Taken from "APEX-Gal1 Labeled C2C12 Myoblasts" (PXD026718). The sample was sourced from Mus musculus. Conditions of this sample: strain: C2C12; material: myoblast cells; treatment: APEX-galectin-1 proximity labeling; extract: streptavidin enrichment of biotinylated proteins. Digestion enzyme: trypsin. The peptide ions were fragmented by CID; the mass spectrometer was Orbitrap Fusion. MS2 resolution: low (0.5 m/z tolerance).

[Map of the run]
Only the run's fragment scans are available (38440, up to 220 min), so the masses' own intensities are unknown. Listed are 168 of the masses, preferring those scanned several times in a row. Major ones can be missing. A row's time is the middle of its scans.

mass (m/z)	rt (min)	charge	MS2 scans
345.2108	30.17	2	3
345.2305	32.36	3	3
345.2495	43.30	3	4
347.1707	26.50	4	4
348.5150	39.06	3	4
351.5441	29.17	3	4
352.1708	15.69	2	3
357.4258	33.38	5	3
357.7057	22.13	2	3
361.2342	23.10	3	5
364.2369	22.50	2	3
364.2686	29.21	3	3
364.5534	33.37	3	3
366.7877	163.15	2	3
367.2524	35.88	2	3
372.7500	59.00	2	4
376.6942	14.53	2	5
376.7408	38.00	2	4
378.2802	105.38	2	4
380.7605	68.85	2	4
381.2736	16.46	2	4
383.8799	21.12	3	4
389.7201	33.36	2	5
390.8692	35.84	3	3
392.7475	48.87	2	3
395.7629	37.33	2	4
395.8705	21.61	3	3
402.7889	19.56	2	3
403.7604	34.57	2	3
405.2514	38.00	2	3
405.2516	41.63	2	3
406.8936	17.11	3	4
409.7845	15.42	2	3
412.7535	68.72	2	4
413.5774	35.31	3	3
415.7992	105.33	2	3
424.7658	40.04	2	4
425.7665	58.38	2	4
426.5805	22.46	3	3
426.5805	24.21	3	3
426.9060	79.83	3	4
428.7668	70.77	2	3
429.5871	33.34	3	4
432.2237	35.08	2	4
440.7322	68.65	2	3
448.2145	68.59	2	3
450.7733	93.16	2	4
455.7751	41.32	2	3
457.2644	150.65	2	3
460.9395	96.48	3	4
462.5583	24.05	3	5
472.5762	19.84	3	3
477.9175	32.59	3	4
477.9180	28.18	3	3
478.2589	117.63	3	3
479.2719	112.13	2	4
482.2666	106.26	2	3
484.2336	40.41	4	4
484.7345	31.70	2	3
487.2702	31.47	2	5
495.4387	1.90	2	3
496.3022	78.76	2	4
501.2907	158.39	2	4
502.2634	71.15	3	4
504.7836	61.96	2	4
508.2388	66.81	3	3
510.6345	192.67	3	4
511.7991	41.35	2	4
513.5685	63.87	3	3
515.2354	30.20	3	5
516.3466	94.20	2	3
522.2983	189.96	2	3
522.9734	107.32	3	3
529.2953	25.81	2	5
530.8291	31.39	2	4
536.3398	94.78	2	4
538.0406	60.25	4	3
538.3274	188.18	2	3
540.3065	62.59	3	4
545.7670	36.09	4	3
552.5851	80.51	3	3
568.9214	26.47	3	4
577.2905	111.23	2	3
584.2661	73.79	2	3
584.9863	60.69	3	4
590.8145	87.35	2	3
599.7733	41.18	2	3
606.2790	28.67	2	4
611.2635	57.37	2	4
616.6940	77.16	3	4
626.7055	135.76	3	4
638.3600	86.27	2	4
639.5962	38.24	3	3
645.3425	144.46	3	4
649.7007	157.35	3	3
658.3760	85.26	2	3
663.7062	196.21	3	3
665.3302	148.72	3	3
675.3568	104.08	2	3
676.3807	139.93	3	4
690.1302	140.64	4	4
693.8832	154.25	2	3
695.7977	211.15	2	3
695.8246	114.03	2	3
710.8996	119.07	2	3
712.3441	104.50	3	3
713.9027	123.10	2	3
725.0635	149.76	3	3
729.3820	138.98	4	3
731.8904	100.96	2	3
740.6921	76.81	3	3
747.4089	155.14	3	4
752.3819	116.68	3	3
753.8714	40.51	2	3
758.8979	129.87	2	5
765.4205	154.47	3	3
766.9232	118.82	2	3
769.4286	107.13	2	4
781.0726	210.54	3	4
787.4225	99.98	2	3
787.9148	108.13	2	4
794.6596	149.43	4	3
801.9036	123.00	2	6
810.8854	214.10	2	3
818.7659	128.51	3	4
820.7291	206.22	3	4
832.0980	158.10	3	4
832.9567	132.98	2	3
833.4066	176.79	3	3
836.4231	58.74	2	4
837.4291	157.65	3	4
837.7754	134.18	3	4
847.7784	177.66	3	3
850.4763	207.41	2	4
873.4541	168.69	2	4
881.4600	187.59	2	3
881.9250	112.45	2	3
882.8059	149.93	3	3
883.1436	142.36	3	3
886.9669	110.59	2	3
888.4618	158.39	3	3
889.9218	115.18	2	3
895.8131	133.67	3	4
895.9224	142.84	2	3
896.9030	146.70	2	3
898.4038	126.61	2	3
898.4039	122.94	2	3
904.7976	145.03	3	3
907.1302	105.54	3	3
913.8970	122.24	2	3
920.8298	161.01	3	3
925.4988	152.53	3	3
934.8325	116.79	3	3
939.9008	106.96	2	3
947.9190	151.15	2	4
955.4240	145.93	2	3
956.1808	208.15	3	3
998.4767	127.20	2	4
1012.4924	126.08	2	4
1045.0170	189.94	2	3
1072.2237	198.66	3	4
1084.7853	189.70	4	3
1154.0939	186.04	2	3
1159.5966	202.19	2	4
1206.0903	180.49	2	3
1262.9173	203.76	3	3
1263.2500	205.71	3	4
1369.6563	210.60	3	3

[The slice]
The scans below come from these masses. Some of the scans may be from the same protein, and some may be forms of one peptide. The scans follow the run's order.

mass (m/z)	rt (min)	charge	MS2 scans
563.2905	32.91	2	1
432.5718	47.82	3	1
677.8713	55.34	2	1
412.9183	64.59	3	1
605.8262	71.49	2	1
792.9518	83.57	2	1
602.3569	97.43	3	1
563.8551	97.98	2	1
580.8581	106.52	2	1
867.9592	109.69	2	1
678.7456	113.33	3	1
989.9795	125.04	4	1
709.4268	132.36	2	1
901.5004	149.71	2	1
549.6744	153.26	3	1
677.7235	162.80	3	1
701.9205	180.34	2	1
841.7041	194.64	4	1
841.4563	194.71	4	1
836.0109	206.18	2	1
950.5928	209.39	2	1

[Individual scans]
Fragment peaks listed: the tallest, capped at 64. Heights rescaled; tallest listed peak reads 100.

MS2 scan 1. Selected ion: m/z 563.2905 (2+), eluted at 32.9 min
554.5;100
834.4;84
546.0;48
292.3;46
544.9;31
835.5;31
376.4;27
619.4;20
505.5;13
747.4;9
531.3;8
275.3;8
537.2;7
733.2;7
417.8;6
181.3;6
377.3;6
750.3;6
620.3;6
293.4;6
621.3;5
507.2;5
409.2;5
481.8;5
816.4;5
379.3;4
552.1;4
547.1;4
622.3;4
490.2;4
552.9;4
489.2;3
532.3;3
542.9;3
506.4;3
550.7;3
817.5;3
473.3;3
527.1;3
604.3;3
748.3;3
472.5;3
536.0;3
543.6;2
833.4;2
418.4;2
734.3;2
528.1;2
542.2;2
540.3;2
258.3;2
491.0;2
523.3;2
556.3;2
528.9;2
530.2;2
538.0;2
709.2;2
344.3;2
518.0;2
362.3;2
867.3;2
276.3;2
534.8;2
Interpretation: YQSQNEK[+229.1629]
Match confidence: very strong, 99%
Not ruled out: nothing close
Annotated peaks:
* 376.4 = y1
* 505.5 = y2
* 619.4 = y3
* 747.4 = y4
* 834.4 = y5
* 417.8 = y5(2+)
* 379.3 = b3
* 507.2 = b4
* 750.3 = b6
* 816.4 = y5-H2O
* 275.3 = b2-NH3
* 489.2 = b4-H2O
* 490.2 = b4-NH3
* 604.3 = b5-NH3
* 733.2 = b6-NH3
* 554.5 = prec-H2O(2+)
* 377.3 = y1 13C
* 506.4 = y2 13C
* 620.3 = y3 13C
* 734.3 = b6-NH3 13C
* 748.3 = y4 13C
* 817.5 = y5-H2O 13C
* 835.5 = y5 13C

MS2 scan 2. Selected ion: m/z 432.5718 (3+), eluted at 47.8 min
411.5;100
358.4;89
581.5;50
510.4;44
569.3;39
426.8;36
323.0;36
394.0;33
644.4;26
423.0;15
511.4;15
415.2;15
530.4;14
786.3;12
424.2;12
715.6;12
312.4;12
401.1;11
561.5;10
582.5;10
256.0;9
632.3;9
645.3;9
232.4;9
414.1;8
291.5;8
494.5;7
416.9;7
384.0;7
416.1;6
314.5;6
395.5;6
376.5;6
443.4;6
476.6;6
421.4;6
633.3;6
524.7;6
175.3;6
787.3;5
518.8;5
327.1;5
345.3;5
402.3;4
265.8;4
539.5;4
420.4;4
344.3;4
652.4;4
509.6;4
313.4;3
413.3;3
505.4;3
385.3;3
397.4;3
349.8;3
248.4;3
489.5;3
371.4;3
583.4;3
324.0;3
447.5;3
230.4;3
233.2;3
Interpretation: [+229.1629]-N[+0.9840]GQNAAVVHR
Match confidence: strong, 95%
Not ruled out: nothing close
Annotated peaks:
* 175.3 = y1
* 312.4 = y2
* 411.5 = y3
* 510.4 = y4
* 256.0 = y4(2+)
* 581.5 = y5
* 291.5 = y5(2+)
* 652.4 = y6
* 384.0 = y7(2+)
* 476.6 = y9(2+)
* 345.3 = b1
* 530.4 = b3
* 644.4 = b4
* 323.0 = b4(2+)
* 715.6 = b5
* 358.4 = b5(2+)
* 394.0 = b6(2+)
* 561.5 = b9(2+)
* 426.8 = prec-H2O(3+)
* 511.4 = y4 13C
* 582.5 = y5 13C
* 645.3 = b4 13C

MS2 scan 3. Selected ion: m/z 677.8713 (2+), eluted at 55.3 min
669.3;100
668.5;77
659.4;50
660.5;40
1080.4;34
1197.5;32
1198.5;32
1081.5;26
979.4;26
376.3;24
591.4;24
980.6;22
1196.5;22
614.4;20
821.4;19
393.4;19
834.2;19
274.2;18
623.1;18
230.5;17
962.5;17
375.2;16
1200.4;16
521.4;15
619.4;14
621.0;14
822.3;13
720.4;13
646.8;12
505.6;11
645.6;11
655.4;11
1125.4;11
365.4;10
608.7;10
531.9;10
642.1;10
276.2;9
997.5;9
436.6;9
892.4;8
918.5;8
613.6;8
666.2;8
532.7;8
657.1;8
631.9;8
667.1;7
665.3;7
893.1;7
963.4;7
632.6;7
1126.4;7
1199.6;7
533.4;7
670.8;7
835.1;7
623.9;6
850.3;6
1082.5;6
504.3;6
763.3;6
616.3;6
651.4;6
Relative to scan 1, this peptide measures about 229.16 Da heavier. Recurring here: that scan's y1 and y3. Shifted by that mass: scan 1's b6 to 979.4.
Interpretation: [+229.1629]-YQSQNEK[+229.1629]
Match confidence: strong, 95%
Not ruled out: nothing close
Annotated peaks:
* 376.3 = y1
* 619.4 = y3
* 393.4 = b1
* 521.4 = b2
* 850.3 = b5
* 979.4 = b6
* 504.3 = b2-NH3
* 591.4 = b3-NH3
* 365.4 = a1
* 962.5 = y6 or b6-NH3
* 669.3 = prec-H2O(2+)

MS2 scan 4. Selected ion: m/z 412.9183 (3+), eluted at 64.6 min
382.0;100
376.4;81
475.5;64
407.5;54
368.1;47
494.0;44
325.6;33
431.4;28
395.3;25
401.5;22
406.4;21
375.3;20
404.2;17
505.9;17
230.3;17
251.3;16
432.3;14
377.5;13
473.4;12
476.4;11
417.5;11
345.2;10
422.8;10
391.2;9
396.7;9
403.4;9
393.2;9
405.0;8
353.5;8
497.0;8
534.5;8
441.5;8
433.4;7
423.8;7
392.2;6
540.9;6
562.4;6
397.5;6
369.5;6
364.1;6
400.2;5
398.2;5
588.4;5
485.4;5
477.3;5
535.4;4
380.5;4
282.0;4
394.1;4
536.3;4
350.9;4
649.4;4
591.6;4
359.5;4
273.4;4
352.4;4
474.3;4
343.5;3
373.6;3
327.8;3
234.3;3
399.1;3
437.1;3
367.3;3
Interpretation: LHFHNLVK[+229.1629]
Match confidence: very strong, 99%
Not ruled out: nothing close
Annotated peaks:
* 376.4 = y1
* 475.5 = y2
* 494.0 = y6(2+)
* 251.3 = b2
* 649.4 = b5
* 325.6 = b5(2+)
* 382.0 = b6(2+)
* 431.4 = b7(2+)
* 377.5 = y1 13C
* 476.4 = y2 13C

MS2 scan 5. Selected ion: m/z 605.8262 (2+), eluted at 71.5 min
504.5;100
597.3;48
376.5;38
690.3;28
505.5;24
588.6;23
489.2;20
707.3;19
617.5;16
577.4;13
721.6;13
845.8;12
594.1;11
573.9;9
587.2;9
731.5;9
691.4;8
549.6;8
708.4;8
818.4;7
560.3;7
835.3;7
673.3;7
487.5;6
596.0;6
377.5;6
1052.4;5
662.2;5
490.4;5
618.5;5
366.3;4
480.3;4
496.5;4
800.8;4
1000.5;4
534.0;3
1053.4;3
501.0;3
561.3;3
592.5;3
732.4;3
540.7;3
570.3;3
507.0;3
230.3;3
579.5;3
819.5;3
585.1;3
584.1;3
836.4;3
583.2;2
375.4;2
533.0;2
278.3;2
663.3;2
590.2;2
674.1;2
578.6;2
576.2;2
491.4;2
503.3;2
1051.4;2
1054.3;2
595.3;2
Interpretation: MAYNNIQK[+229.1629]
Match confidence: very strong, 99%
Not ruled out: nothing close
Annotated peaks:
* 376.5 = y1
* 504.5 = y2
* 617.5 = y3
* 731.5 = y4
* 845.8 = y5
* 480.3 = b4
* 594.1 = b5
* 707.3 = b6
* 835.3 = b7
* 576.2 = b5-H2O
* 577.4 = b5-NH3
* 690.3 = b6-NH3
* 818.4 = b7-NH3
* 377.5 = y1 13C
* 505.5 = y2 13C
* 595.3 = b5 13C
* 618.5 = y3 13C
* 691.4 = b6-NH3 13C
* 708.4 = b6 13C
* 732.4 = y4 13C
* 819.5 = b7-NH3 13C
* 836.4 = b7 13C

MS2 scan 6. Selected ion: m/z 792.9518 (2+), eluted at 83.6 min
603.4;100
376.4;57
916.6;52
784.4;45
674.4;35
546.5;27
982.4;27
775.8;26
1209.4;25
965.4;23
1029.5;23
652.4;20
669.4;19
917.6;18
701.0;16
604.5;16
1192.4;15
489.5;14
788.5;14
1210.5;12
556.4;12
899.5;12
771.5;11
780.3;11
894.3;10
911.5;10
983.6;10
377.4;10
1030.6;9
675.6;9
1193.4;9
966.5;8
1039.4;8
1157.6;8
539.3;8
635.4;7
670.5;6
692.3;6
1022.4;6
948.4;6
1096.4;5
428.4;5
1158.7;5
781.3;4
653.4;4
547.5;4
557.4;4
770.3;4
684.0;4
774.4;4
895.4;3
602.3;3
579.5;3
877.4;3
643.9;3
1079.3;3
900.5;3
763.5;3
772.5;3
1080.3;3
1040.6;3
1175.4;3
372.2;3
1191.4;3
Interpretation: LANEQIQNAGGLK[+229.1629]
Match confidence: very strong, 99%
Not ruled out: nothing close
Annotated peaks:
* 376.4 = y1
* 489.5 = y2
* 546.5 = y3
* 603.4 = y4
* 674.4 = y5
* 788.5 = y6
* 916.6 = y7
* 1029.5 = y8
* 1157.6 = y9
* 579.5 = y9(2+)
* 643.9 = y10(2+)
* 701.0 = y11(2+)
* 428.4 = b4
* 556.4 = b5
* 669.4 = b6
* 911.5 = b8
* 982.4 = b9
* 1039.4 = b10
* 1096.4 = b11
* 771.5 = y6-NH3
* 899.5 = y7-NH3
* 539.3 = b5-NH3
* 652.4 = b6-NH3
* 780.3 = b7-NH3
* 894.3 = b8-NH3
* 965.4 = b9-NH3
* 1022.4 = b10-NH3
* 784.4 = prec-H2O(2+)
* 377.4 = y1 13C
* 547.5 = y3 13C
* 557.4 = b5 13C
* 604.5 = y4 13C
* 653.4 = b6-NH3 13C
* 670.5 = b6 13C
* 675.6 = y5 13C
* 772.5 = y6-NH3 13C
* 781.3 = b7-NH3 13C
* 895.4 = b8-NH3 13C
* 900.5 = y7-NH3 13C
* 917.6 = y7 13C
* 966.5 = b9-NH3 13C
* 983.6 = b9 13C
* 1030.6 = y8 13C
* 1158.7 = y9 13C

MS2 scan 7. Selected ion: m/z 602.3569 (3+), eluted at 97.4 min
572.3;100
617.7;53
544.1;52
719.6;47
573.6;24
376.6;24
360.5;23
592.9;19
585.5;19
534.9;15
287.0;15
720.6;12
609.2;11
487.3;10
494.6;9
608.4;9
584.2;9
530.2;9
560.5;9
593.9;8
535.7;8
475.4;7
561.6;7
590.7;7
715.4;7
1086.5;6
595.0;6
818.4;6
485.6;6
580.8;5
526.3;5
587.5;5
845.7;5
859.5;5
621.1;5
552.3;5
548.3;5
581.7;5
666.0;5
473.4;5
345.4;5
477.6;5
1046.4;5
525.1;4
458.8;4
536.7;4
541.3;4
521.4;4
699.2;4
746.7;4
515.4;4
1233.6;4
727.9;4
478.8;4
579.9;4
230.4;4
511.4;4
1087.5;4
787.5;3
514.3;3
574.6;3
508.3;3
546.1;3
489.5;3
Interpretation: IADSK[+229.1629]DQVFPVK[+229.1629]
Match confidence: very strong, 99%
Not ruled out: nothing close
Annotated peaks:
* 376.6 = y1
* 475.4 = y2
* 572.3 = y3
* 287.0 = y3(2+)
* 719.6 = y4
* 360.5 = y4(2+)
* 859.5 = b6
* 494.6 = b7(2+)
* 544.1 = b8(2+)
* 617.7 = b9(2+)
* 666.0 = b10(2+)
* 534.9 = b8-H2O(2+)
* 608.4 = b9-H2O(2+)
* 720.6 = y4 13C

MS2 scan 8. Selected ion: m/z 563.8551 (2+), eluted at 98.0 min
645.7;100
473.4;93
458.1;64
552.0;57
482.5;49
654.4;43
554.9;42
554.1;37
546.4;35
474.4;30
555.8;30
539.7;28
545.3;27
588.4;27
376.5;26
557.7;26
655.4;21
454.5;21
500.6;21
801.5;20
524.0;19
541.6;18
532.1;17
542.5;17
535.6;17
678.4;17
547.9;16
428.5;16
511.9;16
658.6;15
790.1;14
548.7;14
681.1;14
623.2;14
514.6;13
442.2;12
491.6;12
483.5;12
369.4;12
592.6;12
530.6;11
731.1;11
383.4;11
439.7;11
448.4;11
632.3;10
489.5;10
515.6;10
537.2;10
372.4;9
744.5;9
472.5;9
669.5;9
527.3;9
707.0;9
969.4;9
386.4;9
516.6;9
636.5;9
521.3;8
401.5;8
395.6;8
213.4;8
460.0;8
Interpretation: VLLGVGDPK[+229.1629]
Match confidence: very strong, 99%
Not ruled out: nothing close
Annotated peaks:
* 376.5 = y1
* 473.4 = y2
* 588.4 = y3
* 645.7 = y4
* 744.5 = y5
* 801.5 = y6
* 401.5 = y6(2+)
* 458.1 = y7(2+)
* 514.6 = y8(2+)
* 213.4 = b2
* 383.4 = b4
* 482.5 = b5
* 654.4 = b7
* 636.5 = b7-H2O
* 554.9 = prec-H2O(2+)
* 474.4 = y2 13C
* 483.5 = b5 13C
* 655.4 = b7 13C

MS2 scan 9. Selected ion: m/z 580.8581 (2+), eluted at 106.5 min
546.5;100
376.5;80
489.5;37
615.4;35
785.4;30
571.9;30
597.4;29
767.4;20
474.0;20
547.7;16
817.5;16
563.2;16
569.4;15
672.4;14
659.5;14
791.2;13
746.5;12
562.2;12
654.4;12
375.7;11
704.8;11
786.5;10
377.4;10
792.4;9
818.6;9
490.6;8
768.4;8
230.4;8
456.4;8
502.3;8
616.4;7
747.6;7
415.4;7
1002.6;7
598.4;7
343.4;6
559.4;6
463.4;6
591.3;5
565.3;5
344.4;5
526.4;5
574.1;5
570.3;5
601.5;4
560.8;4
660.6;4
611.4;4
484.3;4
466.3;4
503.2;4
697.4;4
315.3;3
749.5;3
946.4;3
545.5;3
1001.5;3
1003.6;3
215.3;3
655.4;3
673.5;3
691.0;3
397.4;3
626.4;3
Interpretation: TLEASLGLK[+229.1629]
Match confidence: very strong, 99%
Not ruled out: nothing close
Annotated peaks:
* 376.5 = y1
* 489.5 = y2
* 546.5 = y3
* 659.5 = y4
* 746.5 = y5
* 817.5 = y6
* 474.0 = y7(2+)
* 415.4 = b4
* 502.3 = b5
* 615.4 = b6
* 672.4 = b7
* 785.4 = b8
* 484.3 = b5-H2O
* 597.4 = b6-H2O
* 654.4 = b7-H2O
* 767.4 = b8-H2O
* 571.9 = prec-H2O(2+)
* 377.4 = y1 13C
* 490.6 = y2 13C
* 598.4 = b6-H2O 13C
* 616.4 = b6 13C
* 655.4 = b7-H2O 13C
* 660.6 = y4 13C
* 673.5 = b7 13C
* 747.6 = y5 13C
* 768.4 = b8-H2O 13C
* 786.5 = b8 13C
* 818.6 = y6 13C

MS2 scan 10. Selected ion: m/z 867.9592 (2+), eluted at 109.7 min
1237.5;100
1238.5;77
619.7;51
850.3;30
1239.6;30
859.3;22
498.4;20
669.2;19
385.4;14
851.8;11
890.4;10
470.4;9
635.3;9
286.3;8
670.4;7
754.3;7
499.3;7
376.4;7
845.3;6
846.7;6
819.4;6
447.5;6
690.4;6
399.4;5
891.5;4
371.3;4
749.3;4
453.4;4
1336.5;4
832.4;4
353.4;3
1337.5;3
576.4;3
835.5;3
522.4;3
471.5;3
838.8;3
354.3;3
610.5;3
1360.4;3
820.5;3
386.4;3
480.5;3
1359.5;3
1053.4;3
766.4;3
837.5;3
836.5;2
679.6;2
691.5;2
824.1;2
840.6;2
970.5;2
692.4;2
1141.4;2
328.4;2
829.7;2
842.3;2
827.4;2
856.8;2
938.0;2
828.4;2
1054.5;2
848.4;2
Interpretation: LDGLVPSYAENEAK[+229.1629]
Match confidence: very strong, 99%
Not ruled out: nothing close
Annotated peaks:
* 376.4 = y1
* 447.5 = y2
* 576.4 = y3
* 690.4 = y4
* 819.4 = y5
* 890.4 = y6
* 1237.5 = y9
* 619.7 = y9(2+)
* 669.2 = y10(2+)
* 286.3 = b3
* 399.4 = b4
* 498.4 = b5
* 845.3 = b8
* 480.5 = b5-H2O
* 827.4 = b8-H2O
* 371.3 = a4
* 470.4 = a5
* 859.3 = prec-H2O(2+)
* 499.3 = b5 13C
* 691.5 = y4 13C
* 820.5 = y5 13C
* 891.5 = y6 13C
* 1238.5 = y9 13C

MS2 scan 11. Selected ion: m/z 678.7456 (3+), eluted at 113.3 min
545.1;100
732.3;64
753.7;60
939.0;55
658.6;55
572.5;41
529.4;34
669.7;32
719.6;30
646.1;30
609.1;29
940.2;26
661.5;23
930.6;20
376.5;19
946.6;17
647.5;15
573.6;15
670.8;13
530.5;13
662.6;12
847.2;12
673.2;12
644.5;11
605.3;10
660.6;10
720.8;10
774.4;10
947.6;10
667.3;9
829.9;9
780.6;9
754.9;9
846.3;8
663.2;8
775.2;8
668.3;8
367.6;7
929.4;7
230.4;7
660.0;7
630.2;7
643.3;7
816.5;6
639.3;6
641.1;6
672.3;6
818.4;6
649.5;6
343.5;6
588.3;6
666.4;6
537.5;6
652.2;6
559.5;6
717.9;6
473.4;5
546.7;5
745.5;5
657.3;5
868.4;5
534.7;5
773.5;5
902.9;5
Compared with scan 7, the neutral mass is about 229.17 Da heavier. The peaks in common include that scan's y1, y3 and y4. Shifted by that mass, divided by the ion's charge: that scan's b7(2+) to 609.1, b8(2+) to 658.6, b9(2+) to 732.3, b10(2+) to 780.6.
Interpretation: [+229.1629]-IADSK[+229.1629]DQVFPVK[+229.1629]
Match confidence: very strong, 99%
Not ruled out: nothing close
Annotated peaks:
* 376.5 = y1
* 572.5 = y3
* 719.6 = y4
* 946.6 = y6
* 753.7 = y9(2+)
* 343.5 = b1
* 529.4 = b3
* 545.1 = b6(2+)
* 609.1 = b7(2+)
* 658.6 = b8(2+)
* 732.3 = b9(2+)
* 780.6 = b10(2+)
* 829.9 = b11(2+)
* 530.5 = b3 13C
* 573.6 = y3 13C
* 720.8 = y4 13C
* 947.6 = y6 13C

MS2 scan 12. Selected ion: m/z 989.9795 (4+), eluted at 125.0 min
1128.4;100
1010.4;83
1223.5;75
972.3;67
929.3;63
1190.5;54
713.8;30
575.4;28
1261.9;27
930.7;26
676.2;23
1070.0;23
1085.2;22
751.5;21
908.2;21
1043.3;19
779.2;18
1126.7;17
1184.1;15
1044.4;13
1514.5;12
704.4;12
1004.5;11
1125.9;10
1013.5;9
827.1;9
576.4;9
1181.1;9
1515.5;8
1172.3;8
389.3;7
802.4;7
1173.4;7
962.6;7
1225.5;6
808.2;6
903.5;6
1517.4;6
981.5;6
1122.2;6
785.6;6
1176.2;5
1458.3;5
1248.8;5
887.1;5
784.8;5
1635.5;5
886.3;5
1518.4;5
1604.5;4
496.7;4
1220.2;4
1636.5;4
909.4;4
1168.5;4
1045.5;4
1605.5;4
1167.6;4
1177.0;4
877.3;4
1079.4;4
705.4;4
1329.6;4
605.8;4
Interpretation: [+229.1629]-GLPHN[+0.9840]QDFPAHENQPLLLTSGC[+57.0215]QENPQEWVDR
Match confidence: weak, 55%
Not ruled out: [+229.1629]-GLPHNQ[+0.9840]DFPAHENQPLLLTSGC[+57.0215]QENPQEWVDR (very weak, 15%); [+229.1629]-GLPHNQDFPAHENQPLLLTSGC[+57.0215]QENPQEWVDR selected as M+1 (very weak, 10%); [+229.1629]-GLPHNQDFPAHEN[+0.9840]QPLLLTSGC[+57.0215]QENPQEWVDR (very weak, 10%); another sequence or form (very weak, 10%)
Annotated peaks, taking the likeliest candidate:
* 389.3 = y3
* 575.4 = y4
* 704.4 = y5
* 929.3 = y7
* 1043.3 = y8
* 877.3 = b6
* 1013.5 = b16(2+)
* 676.2 = b16(3+)
* 1070.0 = b17(2+)
* 713.8 = b17(3+)
* 751.5 = b18(3+)
* 972.3 = b24(3+)
* 1010.4 = b25(3+)
* 1085.2 = b27(3+)
* 1128.4 = b28(3+)
* 1190.5 = b29(3+)
* 1223.5 = b30(3+)
* 1261.9 = b31(3+)
* 908.2 = b14(2+) or y23(3+)
* 1004.5 = b16-H2O(2+) or b25-H2O(3+)
* 1126.7 = b18(2+) or y19-H2O(2+)
* 576.4 = y4 13C
* 705.4 = y5 13C
* 1044.4 = y8 13C

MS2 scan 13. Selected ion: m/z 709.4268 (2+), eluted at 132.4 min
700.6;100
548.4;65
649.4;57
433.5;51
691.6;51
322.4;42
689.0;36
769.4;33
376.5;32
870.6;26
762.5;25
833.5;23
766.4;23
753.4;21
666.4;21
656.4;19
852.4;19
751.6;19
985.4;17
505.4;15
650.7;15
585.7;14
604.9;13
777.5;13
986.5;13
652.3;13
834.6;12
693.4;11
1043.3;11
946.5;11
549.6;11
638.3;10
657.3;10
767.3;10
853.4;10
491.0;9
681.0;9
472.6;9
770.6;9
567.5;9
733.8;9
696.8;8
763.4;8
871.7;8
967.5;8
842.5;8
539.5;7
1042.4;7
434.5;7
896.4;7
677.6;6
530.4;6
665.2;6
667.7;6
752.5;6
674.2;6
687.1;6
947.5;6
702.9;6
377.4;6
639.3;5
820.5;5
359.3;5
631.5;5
Interpretation: ASSIIIALTDGK[+229.1629]
Match confidence: very strong, 99%
Not ruled out: nothing close
Annotated peaks:
* 376.5 = y1
* 433.5 = y2
* 548.4 = y3
* 649.4 = y4
* 762.5 = y5
* 833.5 = y6
* 946.5 = y7
* 674.2 = y11(2+)
* 656.4 = b7
* 769.4 = b8
* 870.6 = b9
* 985.4 = b10
* 631.5 = y4-H2O
* 567.5 = b6-H2O
* 638.3 = b7-H2O
* 751.6 = b8-H2O
* 852.4 = b9-H2O
* 967.5 = b10-H2O
* 700.6 = prec-H2O(2+)
* 377.4 = y1 13C
* 434.5 = y2 13C
* 549.6 = y3 13C
* 639.3 = b7-H2O 13C
* 657.3 = b7 13C
* 752.5 = b8-H2O 13C
* 763.4 = y5 13C
* 770.6 = b8 13C
* 834.6 = y6 13C
* 853.4 = b9-H2O 13C
* 871.7 = b9 13C
* 947.5 = y7 13C
* 986.5 = b10 13C

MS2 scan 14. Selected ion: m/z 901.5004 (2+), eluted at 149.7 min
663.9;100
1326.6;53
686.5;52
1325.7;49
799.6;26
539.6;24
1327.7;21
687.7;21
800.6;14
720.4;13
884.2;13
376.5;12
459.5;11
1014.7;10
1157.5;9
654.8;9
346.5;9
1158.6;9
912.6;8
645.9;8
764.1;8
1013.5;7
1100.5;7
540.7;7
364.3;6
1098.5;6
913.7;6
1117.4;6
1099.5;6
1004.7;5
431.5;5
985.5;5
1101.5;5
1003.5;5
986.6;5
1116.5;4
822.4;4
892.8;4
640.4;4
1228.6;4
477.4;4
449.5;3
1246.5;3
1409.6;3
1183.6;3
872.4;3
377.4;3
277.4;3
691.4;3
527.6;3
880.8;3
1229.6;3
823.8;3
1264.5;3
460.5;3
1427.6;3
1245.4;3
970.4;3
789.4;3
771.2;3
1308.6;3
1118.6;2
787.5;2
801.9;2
Interpretation: FESLPAGSTLIFYK[+229.1629]
Match confidence: very strong, 99%
Not ruled out: nothing close
Annotated peaks:
* 376.5 = y1
* 539.6 = y2
* 686.5 = y3
* 799.6 = y4
* 912.6 = y5
* 1013.5 = y6
* 1157.5 = y8
* 1325.7 = y10
* 663.9 = y10(2+)
* 720.4 = y11(2+)
* 277.4 = b2
* 364.3 = b3
* 477.4 = b4
* 789.4 = b8
* 1003.5 = b10
* 1116.5 = b11
* 459.5 = b4-H2O
* 872.4 = b9-H2O
* 985.5 = b10-H2O
* 1098.5 = b11-H2O
* 377.4 = y1 13C
* 460.5 = b4-H2O 13C
* 540.7 = y2 13C
* 687.7 = y3 13C
* 800.6 = y4 13C
* 913.7 = y5 13C
* 1158.6 = y8 13C

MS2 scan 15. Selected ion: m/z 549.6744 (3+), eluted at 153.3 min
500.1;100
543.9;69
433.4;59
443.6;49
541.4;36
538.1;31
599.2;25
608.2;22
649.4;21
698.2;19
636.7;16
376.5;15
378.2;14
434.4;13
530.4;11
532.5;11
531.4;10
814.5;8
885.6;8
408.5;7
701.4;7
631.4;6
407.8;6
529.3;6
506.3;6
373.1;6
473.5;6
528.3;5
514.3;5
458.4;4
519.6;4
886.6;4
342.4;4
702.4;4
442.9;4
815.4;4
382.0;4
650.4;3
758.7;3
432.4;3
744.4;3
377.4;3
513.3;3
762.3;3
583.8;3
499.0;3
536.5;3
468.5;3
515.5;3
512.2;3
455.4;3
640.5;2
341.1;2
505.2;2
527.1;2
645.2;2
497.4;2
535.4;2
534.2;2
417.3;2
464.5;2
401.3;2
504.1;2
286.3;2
Compared with scan 13, the neutral mass is about 229.16 Da heavier. The peaks in common include scan 13's y1, y2 and y4. Moved by the same mass: that scan's b7 to 885.6.
Interpretation: [+229.1629]-ASSIIIALTDGK[+229.1629]
Match confidence: very strong, 99%
Not ruled out: nothing close
Annotated peaks:
* 376.5 = y1
* 433.4 = y2
* 649.4 = y4
* 701.4 = b5
* 814.5 = b6
* 885.6 = b7
* 443.6 = b7(2+)
* 500.1 = b8(2+)
* 608.2 = b10(2+)
* 636.7 = b11(2+)
* 631.4 = y4-H2O
* 541.4 = b9-H2O(2+)
* 599.2 = b10-H2O(2+)
* 530.4 = y8(2+) or y3-H2O
* 543.9 = prec-H2O(3+)
* 377.4 = y1 13C
* 434.4 = y2 13C
* 650.4 = y4 13C
* 702.4 = b5 13C
* 815.4 = b6 13C
* 886.6 = b7 13C

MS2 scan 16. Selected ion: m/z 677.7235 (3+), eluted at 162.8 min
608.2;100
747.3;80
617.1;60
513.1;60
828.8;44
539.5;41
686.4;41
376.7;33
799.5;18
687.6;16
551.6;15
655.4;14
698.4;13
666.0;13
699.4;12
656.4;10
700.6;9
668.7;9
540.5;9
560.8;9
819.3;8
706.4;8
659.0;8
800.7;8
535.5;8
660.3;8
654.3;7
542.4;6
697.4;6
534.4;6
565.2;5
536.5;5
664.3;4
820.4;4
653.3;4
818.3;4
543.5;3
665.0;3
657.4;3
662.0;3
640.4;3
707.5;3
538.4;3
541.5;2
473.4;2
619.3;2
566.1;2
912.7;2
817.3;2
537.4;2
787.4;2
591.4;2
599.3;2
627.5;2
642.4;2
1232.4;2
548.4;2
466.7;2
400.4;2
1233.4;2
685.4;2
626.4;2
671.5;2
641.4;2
Against scan 14, this peptide measures about 229.16 Da heavier. Recurring here: scan 14's y2, y3, y4 and y5. Moved by the same mass: that scan's b4 to 706.4.
Interpretation: [+229.1629]-FESLPAGSTLIFYK[+229.1629]
Match confidence: strong, 90%
Not ruled out: nothing close
Annotated peaks:
* 539.5 = y2
* 686.4 = y3
* 799.5 = y4
* 912.7 = y5
* 706.4 = b4
* 560.8 = b9(2+)
* 617.1 = b10(2+)
* 747.3 = b12(2+)
* 828.8 = b13(2+)
* 654.3 = y10-H2O(2+)
* 608.2 = b10-H2O(2+)
* 540.5 = y2 13C
* 707.5 = b4 13C

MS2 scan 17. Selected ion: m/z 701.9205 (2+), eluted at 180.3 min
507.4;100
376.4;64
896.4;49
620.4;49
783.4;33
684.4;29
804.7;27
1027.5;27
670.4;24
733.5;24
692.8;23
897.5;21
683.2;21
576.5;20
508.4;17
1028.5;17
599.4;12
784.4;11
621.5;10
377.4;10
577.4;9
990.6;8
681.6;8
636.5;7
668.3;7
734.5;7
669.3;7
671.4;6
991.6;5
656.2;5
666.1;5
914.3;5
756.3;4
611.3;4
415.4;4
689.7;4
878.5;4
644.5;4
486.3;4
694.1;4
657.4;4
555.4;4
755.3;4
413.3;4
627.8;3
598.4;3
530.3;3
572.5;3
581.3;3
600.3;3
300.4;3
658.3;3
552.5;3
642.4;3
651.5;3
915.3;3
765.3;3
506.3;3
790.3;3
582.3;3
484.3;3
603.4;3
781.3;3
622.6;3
Interpretation: LDALWALIMK[+229.1629]
Match confidence: very strong, 99%
Not ruled out: nothing close
Annotated peaks:
* 376.4 = y1
* 507.4 = y2
* 620.4 = y3
* 733.5 = y4
* 804.7 = y5
* 990.6 = y6
* 413.3 = b4
* 599.4 = b5
* 670.4 = b6
* 783.4 = b7
* 896.4 = b8
* 1027.5 = b9
* 603.4 = y3-NH3
* 581.3 = b5-H2O
* 878.5 = b8-H2O
* 692.8 = prec-H2O(2+)
* 377.4 = y1 13C
* 508.4 = y2 13C
* 600.3 = b5 13C
* 621.5 = y3 13C
* 671.4 = b6 13C
* 734.5 = y4 13C
* 784.4 = b7 13C
* 897.5 = b8 13C
* 991.6 = y6 13C
* 1028.5 = b9 13C

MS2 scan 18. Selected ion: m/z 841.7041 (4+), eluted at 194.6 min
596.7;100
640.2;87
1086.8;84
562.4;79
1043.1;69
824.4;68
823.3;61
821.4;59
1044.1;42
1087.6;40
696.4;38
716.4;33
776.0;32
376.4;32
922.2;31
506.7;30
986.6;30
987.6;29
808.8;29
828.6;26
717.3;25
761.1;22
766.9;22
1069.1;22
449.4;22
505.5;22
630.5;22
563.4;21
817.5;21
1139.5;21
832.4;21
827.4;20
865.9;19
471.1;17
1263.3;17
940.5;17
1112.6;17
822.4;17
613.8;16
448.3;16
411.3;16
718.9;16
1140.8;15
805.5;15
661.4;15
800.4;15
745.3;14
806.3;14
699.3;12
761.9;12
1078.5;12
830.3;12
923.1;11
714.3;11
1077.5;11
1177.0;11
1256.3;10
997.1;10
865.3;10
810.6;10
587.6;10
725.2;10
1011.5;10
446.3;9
Interpretation: [+229.1629]-GIINSILAQSC[+57.0215]TEILELSPSSVC[+57.0215]VGEK[+229.1629] selected as M+1
Match confidence: very strong, 99%
Not ruled out: nothing close
Annotated peaks:
* 376.4 = y1
* 505.5 = y2
* 562.4 = y3
* 661.4 = y4
* 821.4 = y5
* 411.3 = y5(2+)
* 596.7 = y9(2+)
* 640.2 = y10(2+)
* 761.1 = y12(2+)
* 817.5 = y13(2+)
* 1069.1 = y17(2+)
* 1112.6 = y18(2+)
* 1177.0 = y19(2+)
* 714.3 = b5
* 940.5 = b7
* 1011.5 = b8
* 922.2 = b15(2+)
* 986.6 = b16(2+)
* 1043.1 = b17(2+)
* 1086.8 = b18(2+)
* 696.4 = y11(2+) or b5-H2O
* 1077.5 = y8-NH3 or b18-H2O(2+)
* 563.4 = y3 13C
* 822.4 = y5 13C

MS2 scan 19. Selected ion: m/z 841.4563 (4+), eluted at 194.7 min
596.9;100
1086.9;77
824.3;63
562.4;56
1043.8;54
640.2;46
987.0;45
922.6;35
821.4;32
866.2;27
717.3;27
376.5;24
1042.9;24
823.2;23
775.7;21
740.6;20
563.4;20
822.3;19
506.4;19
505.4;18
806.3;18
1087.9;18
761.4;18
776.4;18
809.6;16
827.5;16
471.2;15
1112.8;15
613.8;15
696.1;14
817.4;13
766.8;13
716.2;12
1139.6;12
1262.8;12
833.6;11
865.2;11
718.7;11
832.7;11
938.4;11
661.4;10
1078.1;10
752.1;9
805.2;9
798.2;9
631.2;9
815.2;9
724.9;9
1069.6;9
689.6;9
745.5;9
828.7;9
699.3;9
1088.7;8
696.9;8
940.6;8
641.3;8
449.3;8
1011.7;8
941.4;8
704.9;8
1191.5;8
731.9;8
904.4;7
Interpretation: [+229.1629]-GIINSILAQSC[+57.0215]TEILELSPSSVC[+57.0215]VGEK[+229.1629]
Match confidence: very strong, 99%
Not ruled out: nothing close
Annotated peaks:
* 376.5 = y1
* 505.4 = y2
* 562.4 = y3
* 661.4 = y4
* 821.4 = y5
* 1191.5 = y9
* 640.2 = y10(2+)
* 817.4 = y13(2+)
* 938.4 = y15(2+)
* 1112.8 = y18(2+)
* 827.5 = b6
* 940.6 = b7
* 1011.7 = b8
* 1139.6 = b9
* 987.0 = b16(2+)
* 1086.9 = b18(2+)
* 563.4 = y3 13C
* 822.3 = y5 13C
* 828.7 = b6 13C

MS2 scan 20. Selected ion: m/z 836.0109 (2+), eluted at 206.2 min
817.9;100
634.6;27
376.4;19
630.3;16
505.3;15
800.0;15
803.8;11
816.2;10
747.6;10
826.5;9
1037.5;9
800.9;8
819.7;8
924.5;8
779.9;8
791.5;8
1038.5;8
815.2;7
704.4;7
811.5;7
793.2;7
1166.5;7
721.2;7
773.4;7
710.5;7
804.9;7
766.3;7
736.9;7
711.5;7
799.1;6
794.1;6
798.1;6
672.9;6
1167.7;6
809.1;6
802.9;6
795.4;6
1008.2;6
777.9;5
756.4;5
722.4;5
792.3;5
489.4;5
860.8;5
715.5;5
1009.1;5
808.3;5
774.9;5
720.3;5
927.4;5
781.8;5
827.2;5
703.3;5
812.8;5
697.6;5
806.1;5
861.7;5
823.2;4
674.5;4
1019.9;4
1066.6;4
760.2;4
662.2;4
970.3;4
Interpretation: DVALVLTVLLEEK[+229.1629]
Match confidence: weak, 60%
Not ruled out: another sequence or form (weak, 40%)
Annotated peaks:
* 376.4 = y1
* 505.3 = y2
* 634.6 = y3
* 747.6 = y4
* 811.5 = b8
* 924.5 = b9
* 1037.5 = b10

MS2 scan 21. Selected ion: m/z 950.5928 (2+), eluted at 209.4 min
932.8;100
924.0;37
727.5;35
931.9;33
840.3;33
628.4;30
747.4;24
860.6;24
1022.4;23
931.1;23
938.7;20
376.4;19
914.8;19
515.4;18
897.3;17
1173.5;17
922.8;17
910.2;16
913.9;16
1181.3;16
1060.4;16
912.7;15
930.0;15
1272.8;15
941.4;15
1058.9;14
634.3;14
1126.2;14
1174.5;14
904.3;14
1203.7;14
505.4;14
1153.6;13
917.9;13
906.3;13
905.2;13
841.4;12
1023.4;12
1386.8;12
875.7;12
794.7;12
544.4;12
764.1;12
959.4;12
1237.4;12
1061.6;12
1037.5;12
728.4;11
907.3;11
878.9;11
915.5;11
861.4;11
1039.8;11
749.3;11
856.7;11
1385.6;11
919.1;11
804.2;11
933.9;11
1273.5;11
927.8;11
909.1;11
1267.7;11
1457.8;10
Interpretation: [+229.1629]-DVALVLTVLLEEK[+229.1629]
Match confidence: very strong, 99%
Not ruled out: nothing close
Annotated peaks:
* 376.4 = y1
* 505.4 = y2
* 634.3 = y3
* 747.4 = y4
* 860.6 = y5
* 959.4 = y6
* 1272.8 = y9
* 515.4 = b3
* 628.4 = b4
* 727.5 = b5
* 840.3 = b6
* 1153.6 = b9
* 728.4 = b5 13C
* 841.4 = b6 13C

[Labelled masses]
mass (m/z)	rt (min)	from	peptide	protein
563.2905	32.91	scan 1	YQSQNEK[+229.1629]	Tor1aip1
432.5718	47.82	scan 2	[+229.1629]-N[+0.9840]GQNAAVVHR	Tor1aip1
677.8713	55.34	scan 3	[+229.1629]-YQSQNEK[+229.1629]	Tor1aip1
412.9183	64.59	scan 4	LHFHNLVK[+229.1629]	Nop56
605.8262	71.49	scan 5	MAYNNIQK[+229.1629]	Tor1aip1
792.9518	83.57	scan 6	LANEQIQNAGGLK[+229.1629]	Antxr2
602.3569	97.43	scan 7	IADSK[+229.1629]DQVFPVK[+229.1629]	Antxr2
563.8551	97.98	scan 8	VLLGVGDPK[+229.1629]	Nop56
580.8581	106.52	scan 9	TLEASLGLK[+229.1629]	Tor1aip1
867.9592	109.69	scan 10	LDGLVPSYAENEAK[+229.1629]	Antxr2
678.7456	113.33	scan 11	[+229.1629]-IADSK[+229.1629]DQVFPVK[+229.1629]	Antxr2
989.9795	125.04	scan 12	[+229.1629]-GLPHN[+0.9840]QDFPAHENQPLLLTSGC[+57.0215]QENPQEWVDR (uncertain)	Tor1aip1
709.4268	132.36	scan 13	ASSIIIALTDGK[+229.1629]	Antxr2
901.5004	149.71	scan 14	FESLPAGSTLIFYK[+229.1629]	Tor1aip1 (or a close relative)
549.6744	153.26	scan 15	[+229.1629]-ASSIIIALTDGK[+229.1629]	Antxr2
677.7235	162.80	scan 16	[+229.1629]-FESLPAGSTLIFYK[+229.1629]	Tor1aip1 (or a close relative)
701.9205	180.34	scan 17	LDALWALIMK[+229.1629]	Antxr2
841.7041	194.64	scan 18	[+229.1629]-GIINSILAQSC[+57.0215]TEILELSPSSVC[+57.0215]VGEK[+229.1629] selected as M+1	Antxr2
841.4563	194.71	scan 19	[+229.1629]-GIINSILAQSC[+57.0215]TEILELSPSSVC[+57.0215]VGEK[+229.1629]	Antxr2
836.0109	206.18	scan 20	DVALVLTVLLEEK[+229.1629] (uncertain)	Tor1aip1, if the peptide is right
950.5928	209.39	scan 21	[+229.1629]-DVALVLTVLLEEK[+229.1629]	Tor1aip1

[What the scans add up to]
- Scans 1, 2, 3, 5, 9, 12, 14, 16 and 21: 7 peptides of Torsin-1A-interacting protein 1 (Tor1aip1, Q921T2). These scans cover residues 275-306, 314-321, 391-397, 483-506 and 517-538 of its 595 residues. 1 of the peptides could also come from a close relative. Scan 20 may belong here too.
- Scans 4 and 8: 2 peptides of Nucleolar protein 56 (Nop56, Q9D6Z1). These scans cover residues 91-99 and 127-134 of its 580 residues.
- Scans 6, 7, 10, 11, 13, 15, 17, 18 and 19: 6 peptides of Anthrax toxin receptor 2 (Antxr2, Q6DFX2). These scans cover residues 126-164, 189-200, 208-234 and 451-460 of its 487 residues.